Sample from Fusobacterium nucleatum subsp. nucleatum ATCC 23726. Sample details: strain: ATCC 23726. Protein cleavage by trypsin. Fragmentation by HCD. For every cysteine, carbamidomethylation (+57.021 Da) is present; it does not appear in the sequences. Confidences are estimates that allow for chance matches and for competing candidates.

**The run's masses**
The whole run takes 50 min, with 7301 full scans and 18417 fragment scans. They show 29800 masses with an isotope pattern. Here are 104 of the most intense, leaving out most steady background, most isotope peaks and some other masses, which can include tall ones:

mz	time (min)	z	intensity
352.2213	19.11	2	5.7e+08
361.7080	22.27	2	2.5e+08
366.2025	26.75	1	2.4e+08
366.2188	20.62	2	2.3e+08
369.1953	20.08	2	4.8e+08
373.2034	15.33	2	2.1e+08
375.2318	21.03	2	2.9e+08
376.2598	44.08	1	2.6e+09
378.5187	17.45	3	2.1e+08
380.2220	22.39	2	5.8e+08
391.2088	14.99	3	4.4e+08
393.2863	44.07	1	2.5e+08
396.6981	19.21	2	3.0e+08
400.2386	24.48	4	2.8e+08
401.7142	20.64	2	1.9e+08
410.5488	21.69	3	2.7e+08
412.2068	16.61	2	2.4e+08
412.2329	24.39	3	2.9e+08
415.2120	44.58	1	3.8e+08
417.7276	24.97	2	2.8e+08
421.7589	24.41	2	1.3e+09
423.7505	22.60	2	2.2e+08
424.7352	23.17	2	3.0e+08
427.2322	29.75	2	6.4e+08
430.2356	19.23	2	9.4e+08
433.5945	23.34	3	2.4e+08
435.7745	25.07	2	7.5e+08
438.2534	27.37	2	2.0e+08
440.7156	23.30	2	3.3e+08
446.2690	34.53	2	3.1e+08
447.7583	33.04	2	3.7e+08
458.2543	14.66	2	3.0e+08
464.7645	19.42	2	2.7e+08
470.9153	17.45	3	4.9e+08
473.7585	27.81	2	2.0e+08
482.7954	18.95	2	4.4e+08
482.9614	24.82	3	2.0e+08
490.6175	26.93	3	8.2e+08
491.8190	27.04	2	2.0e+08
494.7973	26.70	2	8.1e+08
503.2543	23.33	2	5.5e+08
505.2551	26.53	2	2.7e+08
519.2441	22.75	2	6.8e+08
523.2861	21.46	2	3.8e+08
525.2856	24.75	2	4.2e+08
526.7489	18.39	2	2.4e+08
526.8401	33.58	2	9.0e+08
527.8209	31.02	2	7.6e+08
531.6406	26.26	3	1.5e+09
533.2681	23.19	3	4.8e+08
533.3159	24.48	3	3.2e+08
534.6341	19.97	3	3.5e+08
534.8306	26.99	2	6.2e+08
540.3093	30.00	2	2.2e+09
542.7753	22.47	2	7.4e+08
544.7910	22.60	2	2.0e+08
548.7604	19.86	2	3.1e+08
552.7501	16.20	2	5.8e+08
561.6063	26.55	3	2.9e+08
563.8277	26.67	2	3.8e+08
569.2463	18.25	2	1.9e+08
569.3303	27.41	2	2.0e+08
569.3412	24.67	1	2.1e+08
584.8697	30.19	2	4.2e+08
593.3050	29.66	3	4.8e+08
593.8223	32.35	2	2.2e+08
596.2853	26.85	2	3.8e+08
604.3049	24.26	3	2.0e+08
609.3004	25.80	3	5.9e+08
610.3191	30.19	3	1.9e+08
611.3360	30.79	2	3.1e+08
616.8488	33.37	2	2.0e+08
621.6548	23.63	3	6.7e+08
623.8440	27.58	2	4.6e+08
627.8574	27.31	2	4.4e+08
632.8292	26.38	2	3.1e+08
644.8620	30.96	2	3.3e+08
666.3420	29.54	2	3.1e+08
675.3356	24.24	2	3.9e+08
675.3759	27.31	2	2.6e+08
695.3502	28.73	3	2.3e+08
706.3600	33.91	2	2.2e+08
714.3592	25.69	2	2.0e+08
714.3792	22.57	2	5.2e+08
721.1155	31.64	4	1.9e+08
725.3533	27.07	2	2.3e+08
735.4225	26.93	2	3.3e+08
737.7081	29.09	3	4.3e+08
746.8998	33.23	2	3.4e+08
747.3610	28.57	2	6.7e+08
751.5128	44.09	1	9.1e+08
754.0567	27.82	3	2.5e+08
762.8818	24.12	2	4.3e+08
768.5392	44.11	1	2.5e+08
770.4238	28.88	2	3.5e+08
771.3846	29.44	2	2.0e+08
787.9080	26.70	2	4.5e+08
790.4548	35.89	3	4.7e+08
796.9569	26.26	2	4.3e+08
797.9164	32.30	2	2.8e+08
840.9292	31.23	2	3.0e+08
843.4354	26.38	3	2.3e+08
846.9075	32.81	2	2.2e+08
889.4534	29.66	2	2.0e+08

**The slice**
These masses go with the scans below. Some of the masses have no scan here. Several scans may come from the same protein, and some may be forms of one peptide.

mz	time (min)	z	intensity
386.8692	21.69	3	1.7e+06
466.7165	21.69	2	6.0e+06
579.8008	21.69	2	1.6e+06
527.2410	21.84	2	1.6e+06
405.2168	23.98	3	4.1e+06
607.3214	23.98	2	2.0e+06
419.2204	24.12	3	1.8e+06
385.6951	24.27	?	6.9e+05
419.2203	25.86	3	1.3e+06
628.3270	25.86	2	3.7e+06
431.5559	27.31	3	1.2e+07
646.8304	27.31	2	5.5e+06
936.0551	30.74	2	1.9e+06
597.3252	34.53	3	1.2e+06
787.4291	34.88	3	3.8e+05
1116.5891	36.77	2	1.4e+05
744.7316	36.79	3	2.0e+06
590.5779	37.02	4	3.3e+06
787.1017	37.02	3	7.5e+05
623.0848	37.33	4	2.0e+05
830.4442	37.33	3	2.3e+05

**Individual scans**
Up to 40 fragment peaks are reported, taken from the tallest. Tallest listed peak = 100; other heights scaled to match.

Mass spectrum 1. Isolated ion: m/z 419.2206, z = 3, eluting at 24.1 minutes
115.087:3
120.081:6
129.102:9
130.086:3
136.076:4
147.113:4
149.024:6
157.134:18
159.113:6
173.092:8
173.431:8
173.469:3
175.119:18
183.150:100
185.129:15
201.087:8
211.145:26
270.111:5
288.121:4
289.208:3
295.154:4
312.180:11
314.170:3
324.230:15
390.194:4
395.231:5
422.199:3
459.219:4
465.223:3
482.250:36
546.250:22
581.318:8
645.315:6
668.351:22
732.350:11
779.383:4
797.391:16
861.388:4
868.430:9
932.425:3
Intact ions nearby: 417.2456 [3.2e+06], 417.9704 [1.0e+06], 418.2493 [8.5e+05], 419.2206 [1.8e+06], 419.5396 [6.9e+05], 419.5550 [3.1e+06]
Peak assignments: 175.119 is y1, 312.180 is y2, 459.219 is y3, 546.250 is y4, 645.315 is y5, 732.350 is y6, 861.388 is y7, 932.425 is y8, 211.145 is b2, 324.230 is b3, 295.154 is y2-17, 482.250 is y4-64, 581.318 is y5-64, 668.351 is y6-64, 797.391 is y7-64, 422.199 is y7-18^2+, 868.430 is y8-64, 183.150 is a2, 157.134 is int. LA-28, 173.092 is int. AE-28, 185.129 is int. LA, 201.087 is int. AE, 270.111 is int. AES-18, 288.121 is int. AES, 314.170 is int. LAE
Candidate sequences: {"[+26.0157]-AILAESVSM[+15.9949]HR": "80%"}

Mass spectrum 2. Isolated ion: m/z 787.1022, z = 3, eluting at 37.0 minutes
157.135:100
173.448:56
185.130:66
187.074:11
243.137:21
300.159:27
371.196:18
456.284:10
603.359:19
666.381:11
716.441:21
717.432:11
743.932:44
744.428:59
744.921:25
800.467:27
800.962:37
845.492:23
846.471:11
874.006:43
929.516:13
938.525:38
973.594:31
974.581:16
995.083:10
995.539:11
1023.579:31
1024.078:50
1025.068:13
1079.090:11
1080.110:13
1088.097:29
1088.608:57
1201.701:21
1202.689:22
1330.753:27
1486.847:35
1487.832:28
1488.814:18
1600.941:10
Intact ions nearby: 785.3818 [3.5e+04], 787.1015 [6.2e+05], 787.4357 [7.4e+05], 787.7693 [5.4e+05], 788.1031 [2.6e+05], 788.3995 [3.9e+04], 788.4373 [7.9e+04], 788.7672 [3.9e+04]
Peak assignments: 603.359 is y5, 716.441 is y6, 845.492 is y7, 973.594 is y8, 1088.608 is y9, 1201.701 is y10, 1330.753 is y11, 1486.847 is y13, 743.932 is y13^2+, 800.467 is y14^2+, 874.006 is y15^2+, 938.525 is y16^2+, 995.083 is y17^2+, 1023.579 is y18^2+, 1088.097 is y19^2+, 185.130 is b2, 371.196 is b4, 929.516 is y16-18^2+, 1079.090 is y19-18^2+, 157.135 is a2, 187.074 is int. EG, 243.137 is int. LE, 300.159 is int. LEG, 744.428 is y13^2+ isotope, 800.962 is y14^2+ isotope, 1024.078 is y18^2+ isotope
Candidate sequences: {"ALEGLEFLGVELDKEINSVRK": "99%"}

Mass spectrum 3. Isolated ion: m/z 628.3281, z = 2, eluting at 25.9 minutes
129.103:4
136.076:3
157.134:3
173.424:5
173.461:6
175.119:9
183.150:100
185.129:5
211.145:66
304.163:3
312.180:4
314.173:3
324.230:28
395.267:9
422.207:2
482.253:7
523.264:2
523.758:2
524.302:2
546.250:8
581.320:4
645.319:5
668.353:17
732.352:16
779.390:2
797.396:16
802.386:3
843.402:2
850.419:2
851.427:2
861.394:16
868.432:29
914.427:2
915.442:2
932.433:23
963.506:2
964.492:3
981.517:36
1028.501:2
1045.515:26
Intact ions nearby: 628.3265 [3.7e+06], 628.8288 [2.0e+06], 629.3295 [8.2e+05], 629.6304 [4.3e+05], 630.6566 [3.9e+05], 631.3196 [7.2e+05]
Peak assignments: 175.119 is y1, 312.180 is y2, 546.250 is y4, 645.319 is y5, 732.352 is y6, 861.394 is y7, 932.433 is y8, 1045.515 is y9, 523.264 is y9^2+, 211.145 is b2, 324.230 is b3, 395.267 is b4, 482.253 is y4-64, 581.320 is y5-64, 668.353 is y6-64, 797.396 is y7-64, 868.432 is y8-64, 914.427 is y8-18, 981.517 is y9-64, 1028.501 is y9-17, 183.150 is a2, 157.134 is int. LA-28, 185.129 is int. LA, 314.173 is int. LAE
Candidate sequences: {"[+26.0157]-AILAESVSM[+15.9949]HR": "85%"}

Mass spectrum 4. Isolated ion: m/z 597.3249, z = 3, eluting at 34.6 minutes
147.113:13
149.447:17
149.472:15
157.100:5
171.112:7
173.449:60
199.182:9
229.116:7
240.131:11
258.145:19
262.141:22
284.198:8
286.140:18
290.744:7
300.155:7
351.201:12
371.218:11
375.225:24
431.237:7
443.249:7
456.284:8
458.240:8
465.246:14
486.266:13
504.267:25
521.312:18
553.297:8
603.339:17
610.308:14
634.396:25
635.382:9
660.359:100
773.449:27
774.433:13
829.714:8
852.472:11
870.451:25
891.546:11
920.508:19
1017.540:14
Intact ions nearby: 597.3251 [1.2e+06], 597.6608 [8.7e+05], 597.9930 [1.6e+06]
Peak assignments: 147.113 is y1, 262.141 is y2, 375.225 is y3, 504.267 is y4, 603.339 is y5, 660.359 is y6, 773.449 is y7, 920.508 is y8, 258.145 is b2, 870.451 is b8, 1017.540 is b9, 240.131 is b2-18, 553.297 is b5-18, 157.100 is int. GV, 171.112 is int. GL, 286.140 is int. GVE, 300.155 is int. LEG
Candidate sequences: {"EKALEGLEFLGVELDK": "99%"}

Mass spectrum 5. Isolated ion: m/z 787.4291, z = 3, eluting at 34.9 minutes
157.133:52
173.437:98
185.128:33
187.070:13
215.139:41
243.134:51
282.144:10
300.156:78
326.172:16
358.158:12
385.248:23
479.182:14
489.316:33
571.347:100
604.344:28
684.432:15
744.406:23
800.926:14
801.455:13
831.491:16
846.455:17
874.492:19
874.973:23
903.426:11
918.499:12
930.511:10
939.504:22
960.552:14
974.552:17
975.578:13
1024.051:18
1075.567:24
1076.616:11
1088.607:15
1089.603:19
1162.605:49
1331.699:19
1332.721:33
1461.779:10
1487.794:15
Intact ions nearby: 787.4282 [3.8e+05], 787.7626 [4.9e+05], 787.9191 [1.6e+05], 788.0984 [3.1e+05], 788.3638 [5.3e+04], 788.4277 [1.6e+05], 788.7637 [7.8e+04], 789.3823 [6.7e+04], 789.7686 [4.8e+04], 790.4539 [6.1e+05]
Against scan 2, the neutral mass is about 0.98 Da heavier. Shared peaks include scan 2's b2. Moved by the same mass, divided by the ion's charge: that scan's y5 to 604.344, y7 to 846.455, y9 to 1089.603, y13^2+ to 744.406, y15^2+ to 874.492.
Peak assignments: 489.316 is y4, 604.344 is y5, 846.455 is y7, 974.552 is y8, 1089.603 is y9, 1331.699 is y11, 1487.794 is y13, 744.406 is y13^2+, 874.492 is y15^2+, 1024.051 is y18^2+, 185.128 is b2, 930.511 is b9, 385.248 is y3-17, 157.133 is a2, 282.144 is int. LEG-18, 300.156 is int. LEG, 358.158 is int. ELD
Candidate sequences: {"ALEGLEFLGVELDKEIN[+0.9840]SVRK": "98%"}

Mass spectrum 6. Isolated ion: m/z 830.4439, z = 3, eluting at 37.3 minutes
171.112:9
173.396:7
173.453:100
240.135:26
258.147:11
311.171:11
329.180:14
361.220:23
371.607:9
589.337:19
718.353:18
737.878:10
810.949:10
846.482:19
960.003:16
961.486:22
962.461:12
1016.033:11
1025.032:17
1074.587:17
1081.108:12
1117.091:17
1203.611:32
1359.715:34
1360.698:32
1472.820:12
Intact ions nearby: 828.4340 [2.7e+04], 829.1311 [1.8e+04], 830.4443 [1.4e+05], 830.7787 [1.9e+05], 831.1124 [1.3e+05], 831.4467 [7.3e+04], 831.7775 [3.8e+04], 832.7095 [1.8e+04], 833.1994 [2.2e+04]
Compared with scan 4, this peptide measures about 699.36 Da heavier. Recurring here: scan 4's b2. Moved by the same mass: scan 4's y1 to 846.482 (y7 here), y2 to 961.486 (y8 here), y3 to 1074.587 (y9 here), y4 to 1203.611 (y10 here), y6 to 1359.715 (y12 here).
Peak assignments: 361.220 is y3, 589.337 is y5, 846.482 is y7, 961.486 is y8, 1074.587 is y9, 1203.611 is y10, 1359.715 is y12, 1472.820 is y13, 960.003 is y17^2+, 258.147 is b2, 329.180 is b3, 1016.033 is y18-17^2+, 240.135 is b2-18, 311.171 is b3-18, 171.112 is int. GL
Candidate sequences: {"EKALEGLEFLGVELDKEIN[+0.9840]SVR": "98%"}

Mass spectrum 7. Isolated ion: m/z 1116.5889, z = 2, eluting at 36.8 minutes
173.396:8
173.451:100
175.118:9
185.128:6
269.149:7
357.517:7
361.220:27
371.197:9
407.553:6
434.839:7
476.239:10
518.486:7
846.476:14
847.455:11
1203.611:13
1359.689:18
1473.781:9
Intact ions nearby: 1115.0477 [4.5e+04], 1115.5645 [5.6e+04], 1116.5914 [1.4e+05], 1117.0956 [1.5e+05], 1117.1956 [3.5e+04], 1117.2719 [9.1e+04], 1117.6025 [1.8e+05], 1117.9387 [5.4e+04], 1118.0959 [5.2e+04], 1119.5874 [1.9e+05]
Relative to scan 5, the neutral mass is about 128.10 Da lighter. The peaks in common include scan 5's b2. Moved by the same mass: scan 5's y4 to 361.220 (y3 here), y5 to 476.239 (y4 here), y11 to 1203.611 (y10 here), y13 to 1359.689 (y12 here).
Peak assignments: 175.118 is y1, 361.220 is y3, 476.239 is y4, 846.476 is y7, 1203.611 is y10, 1359.689 is y12, 185.128 is b2, 371.197 is b4
Candidate sequences: {"ALEGLEFLGVELDKEIN[+0.9840]SVR": "90%"}

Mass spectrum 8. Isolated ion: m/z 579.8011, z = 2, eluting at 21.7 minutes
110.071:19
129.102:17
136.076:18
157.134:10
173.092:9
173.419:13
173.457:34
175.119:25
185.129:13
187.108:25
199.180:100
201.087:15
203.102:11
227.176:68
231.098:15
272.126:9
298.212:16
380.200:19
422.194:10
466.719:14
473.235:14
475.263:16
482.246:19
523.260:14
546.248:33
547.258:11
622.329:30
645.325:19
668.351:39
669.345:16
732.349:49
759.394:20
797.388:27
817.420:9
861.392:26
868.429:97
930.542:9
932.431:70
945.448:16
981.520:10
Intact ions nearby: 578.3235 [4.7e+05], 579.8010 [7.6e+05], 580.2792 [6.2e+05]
Compared with scan 3, this peptide measures about 97.05 Da lighter. Shared peaks include scan 3's y1, y4, y6, y7, y8 and y9^2+. Shifted by that mass: scan 3's b3 to 227.176 (b2 here), b4 to 298.212 (b3 here).
Peak assignments: 175.119 is y1, 546.248 is y4, 732.349 is y6, 861.392 is y7, 932.431 is y8, 466.719 is y8^2+, 523.260 is y9^2+, 227.176 is b2, 298.212 is b3, 482.246 is y4-64, 668.351 is y6-64, 797.388 is y7-64, 422.194 is y7-18^2+, 868.429 is y8-64, 981.520 is y9-64, 199.180 is a2, 157.134 is int. LA-28, 173.092 is int. AE-28, 185.129 is int. LA, 187.108 is int. SV, 201.087 is int. AE, 110.071 is Imm-H
Candidate sequences: {"ILAESVSM[+15.9949]HR": "98%"}

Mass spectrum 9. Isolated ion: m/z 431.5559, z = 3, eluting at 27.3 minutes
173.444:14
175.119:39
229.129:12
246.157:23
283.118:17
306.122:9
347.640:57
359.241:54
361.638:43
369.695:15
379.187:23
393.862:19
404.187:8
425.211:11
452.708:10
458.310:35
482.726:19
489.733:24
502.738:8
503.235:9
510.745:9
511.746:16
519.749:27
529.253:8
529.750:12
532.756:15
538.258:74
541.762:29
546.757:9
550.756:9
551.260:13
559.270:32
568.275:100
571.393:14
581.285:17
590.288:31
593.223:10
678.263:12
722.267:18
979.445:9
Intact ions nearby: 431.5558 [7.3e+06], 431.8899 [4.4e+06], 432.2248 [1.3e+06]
Peak assignments: 175.119 is y1, 246.157 is y2, 359.241 is y3, 458.310 is y4, 571.393 is y5, 541.762 is y9^2+, 590.288 is y10^2+, 393.862 is y10^3+, 593.223 is b5, 722.267 is b6, 229.129 is y2-17, 425.211 is y7-18^2+, 482.726 is y8-17^2+, 532.756 is y9-18^2+, 581.285 is y10-18^2+
Candidate sequences: {"IPTNEELVIAR with a calcium ion in place of two protons (+37.947 Da); the site is not settled": "90%"}

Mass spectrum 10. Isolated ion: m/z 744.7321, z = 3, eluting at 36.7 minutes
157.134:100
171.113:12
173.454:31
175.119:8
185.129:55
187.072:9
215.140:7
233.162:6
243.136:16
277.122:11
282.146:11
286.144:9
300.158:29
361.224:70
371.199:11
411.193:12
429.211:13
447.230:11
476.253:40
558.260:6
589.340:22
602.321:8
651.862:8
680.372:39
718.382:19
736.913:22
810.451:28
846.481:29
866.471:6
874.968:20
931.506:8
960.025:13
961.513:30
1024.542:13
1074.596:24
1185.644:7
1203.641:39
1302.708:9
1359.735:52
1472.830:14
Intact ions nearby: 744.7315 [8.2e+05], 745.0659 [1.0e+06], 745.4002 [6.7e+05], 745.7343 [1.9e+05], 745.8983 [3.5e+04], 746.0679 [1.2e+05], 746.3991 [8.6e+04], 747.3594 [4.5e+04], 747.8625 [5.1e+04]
The same neutral mass as scan 7, at another charge and at about the same time. Shared peaks include that scan's b2, b4, y1, y3 and y7.
Peak assignments: 175.119 is y1, 361.224 is y3, 476.253 is y4, 589.340 is y5, 718.382 is y6, 846.481 is y7, 961.513 is y8, 1074.596 is y9, 1203.641 is y10, 602.321 is y10^2+, 1302.708 is y11, 651.862 is y11^2+, 1359.735 is y12, 680.372 is y12^2+, 1472.830 is y13, 736.913 is y13^2+, 810.451 is y14^2+, 874.968 is y15^2+, 931.506 is y16^2+, 960.025 is y17^2+, 1024.542 is y18^2+, 185.129 is b2, 371.199 is b4, 1185.644 is y10-18, 157.134 is a2, 215.140 is int. LE-28, 243.136 is int. LE, 277.122 is int. EF, 282.146 is int. LEG-18, 286.144 is int. GVE, 300.158 is int. LEG, 447.230 is int. GLEF
Candidate sequences: {"ALEGLEFLGVELDKEIN[+0.9840]SVR": "99%"}

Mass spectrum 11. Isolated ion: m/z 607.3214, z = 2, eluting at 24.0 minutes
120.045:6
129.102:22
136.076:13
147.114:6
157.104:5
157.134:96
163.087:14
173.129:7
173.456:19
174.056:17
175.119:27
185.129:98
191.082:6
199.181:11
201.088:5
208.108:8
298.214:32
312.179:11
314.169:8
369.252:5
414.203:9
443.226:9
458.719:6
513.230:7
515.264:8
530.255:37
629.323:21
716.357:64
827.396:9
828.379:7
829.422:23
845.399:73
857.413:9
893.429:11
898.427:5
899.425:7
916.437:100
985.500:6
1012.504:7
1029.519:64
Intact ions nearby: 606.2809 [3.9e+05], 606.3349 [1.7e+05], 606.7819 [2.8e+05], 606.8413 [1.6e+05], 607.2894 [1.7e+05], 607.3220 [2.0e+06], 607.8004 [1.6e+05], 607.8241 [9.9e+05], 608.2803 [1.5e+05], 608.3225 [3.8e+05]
Peak assignments: 175.119 is y1, 312.179 is y2, 443.226 is y3, 530.255 is y4, 629.323 is y5, 716.357 is y6, 845.399 is y7, 916.437 is y8, 458.719 is y8^2+, 1029.519 is y9, 515.264 is y9^2+, 185.129 is b2, 298.214 is b3, 369.252 is b4, 513.230 is y4-17, 827.396 is y7-18, 828.379 is y7-17, 414.203 is y7-18^2+, 898.427 is y8-18, 1012.504 is y9-17, 157.134 is a2, 201.088 is int. AE
Candidate sequences: {"AILAESVSMHR": "99%"}

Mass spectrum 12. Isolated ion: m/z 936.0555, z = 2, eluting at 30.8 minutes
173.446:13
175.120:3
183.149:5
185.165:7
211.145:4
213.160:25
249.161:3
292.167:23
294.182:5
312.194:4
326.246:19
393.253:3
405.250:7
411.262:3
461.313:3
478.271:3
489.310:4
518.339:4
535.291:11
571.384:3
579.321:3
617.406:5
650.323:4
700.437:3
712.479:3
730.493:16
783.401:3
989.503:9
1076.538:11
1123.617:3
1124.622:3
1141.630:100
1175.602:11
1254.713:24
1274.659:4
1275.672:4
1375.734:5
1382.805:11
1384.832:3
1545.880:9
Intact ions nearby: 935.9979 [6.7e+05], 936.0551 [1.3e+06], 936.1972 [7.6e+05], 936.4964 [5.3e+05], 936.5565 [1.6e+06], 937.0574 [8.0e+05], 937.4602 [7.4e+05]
Peak assignments: 175.120 is y1, 700.437 is y6, 1141.630 is y10, 1254.713 is y11, 1382.805 is y12, 1545.880 is y13, 213.160 is b2, 326.246 is b3, 489.310 is b4, 617.406 is b5, 730.493 is b6, 1123.617 is y10-18, 712.479 is b6-18, 185.165 is a2, 461.313 is a4, 183.149 is int. IP-28, 211.145 is int. IP, 292.167 is int. YK, 294.182 is int. IPT-18, 312.194 is int. IPT, 405.250 is int. IYK, 518.339 is int. LIYK, 1124.622 is y10-18 isotope
Candidate sequences: {"VLIYKIPTNEELVIAR": "99%"}

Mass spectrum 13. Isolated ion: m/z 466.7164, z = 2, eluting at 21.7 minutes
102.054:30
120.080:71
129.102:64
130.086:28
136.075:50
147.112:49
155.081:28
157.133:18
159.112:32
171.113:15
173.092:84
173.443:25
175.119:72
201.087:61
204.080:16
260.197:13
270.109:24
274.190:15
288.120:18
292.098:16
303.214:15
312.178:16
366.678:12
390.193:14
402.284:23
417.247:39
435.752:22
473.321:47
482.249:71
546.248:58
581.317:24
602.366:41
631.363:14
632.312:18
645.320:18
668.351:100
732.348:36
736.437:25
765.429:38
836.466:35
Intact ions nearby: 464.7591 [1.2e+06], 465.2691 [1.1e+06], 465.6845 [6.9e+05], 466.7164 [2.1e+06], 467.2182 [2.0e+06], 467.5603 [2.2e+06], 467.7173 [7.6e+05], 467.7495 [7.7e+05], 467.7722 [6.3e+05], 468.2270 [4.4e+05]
Relative to scan 8, the neutral mass is about 226.17 Da lighter. The two peak together, so the shorter may have broken off the longer in the ion source. Recurring here: that scan's y1, y4 and y6.
Peak assignments: 175.119 is y1, 312.178 is y2, 546.248 is y4, 645.320 is y5, 732.348 is y6, 366.678 is y6^2+, 201.087 is b2, 288.120 is b3, 482.249 is y4-64, 581.317 is y5-64, 668.351 is y6-64, 270.109 is b3-18, 173.092 is a2, 102.054 is Imm-E
Candidate sequences: {"AESVSM[+15.9949]HR": "99%"}

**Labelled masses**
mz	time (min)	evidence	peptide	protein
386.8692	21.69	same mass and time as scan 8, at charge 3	ILAESVSM[+15.9949]HR	ackA
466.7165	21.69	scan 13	AESVSM[+15.9949]HR	ackA
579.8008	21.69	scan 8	ILAESVSM[+15.9949]HR	ackA
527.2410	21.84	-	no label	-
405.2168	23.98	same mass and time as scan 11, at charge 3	AILAESVSMHR	ackA
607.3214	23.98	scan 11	AILAESVSMHR	ackA
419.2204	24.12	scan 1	[+26.0157]-AILAESVSM[+15.9949]HR (uncertain)	ackA, if the peptide is right
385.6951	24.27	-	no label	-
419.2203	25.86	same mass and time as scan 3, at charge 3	[+26.0157]-AILAESVSM[+15.9949]HR	ackA
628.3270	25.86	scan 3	[+26.0157]-AILAESVSM[+15.9949]HR	ackA
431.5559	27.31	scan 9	IPTNEELVIAR plus a calcium ion in place of two protons (+37.947 Da), site not determined	ackA
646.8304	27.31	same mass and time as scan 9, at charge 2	IPTNEELVIAR plus a calcium ion in place of two protons (+37.947 Da), site not determined	ackA
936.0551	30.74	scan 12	VLIYKIPTNEELVIAR	ackA
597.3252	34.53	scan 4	EKALEGLEFLGVELDK	ackA
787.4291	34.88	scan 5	ALEGLEFLGVELDKEIN[+0.9840]SVRK	ackA
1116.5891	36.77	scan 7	ALEGLEFLGVELDKEIN[+0.9840]SVR	ackA
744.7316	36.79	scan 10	ALEGLEFLGVELDKEIN[+0.9840]SVR	ackA
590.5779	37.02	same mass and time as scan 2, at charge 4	ALEGLEFLGVELDKEINSVRK	ackA
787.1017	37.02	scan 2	ALEGLEFLGVELDKEINSVRK	ackA
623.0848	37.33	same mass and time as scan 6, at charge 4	EKALEGLEFLGVELDKEIN[+0.9840]SVR	ackA
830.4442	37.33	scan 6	EKALEGLEFLGVELDKEIN[+0.9840]SVR	ackA

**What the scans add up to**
- Scans 2, 3, 4, 5, 6, 7, 8, 9, 10, 11, 12 and 13: 9 peptides of Acetate kinase (ackA, Q8RED7). These scans cover residues 298-308, 341-363 and 376-391 of its 398 residues. Scan 1 may belong here too.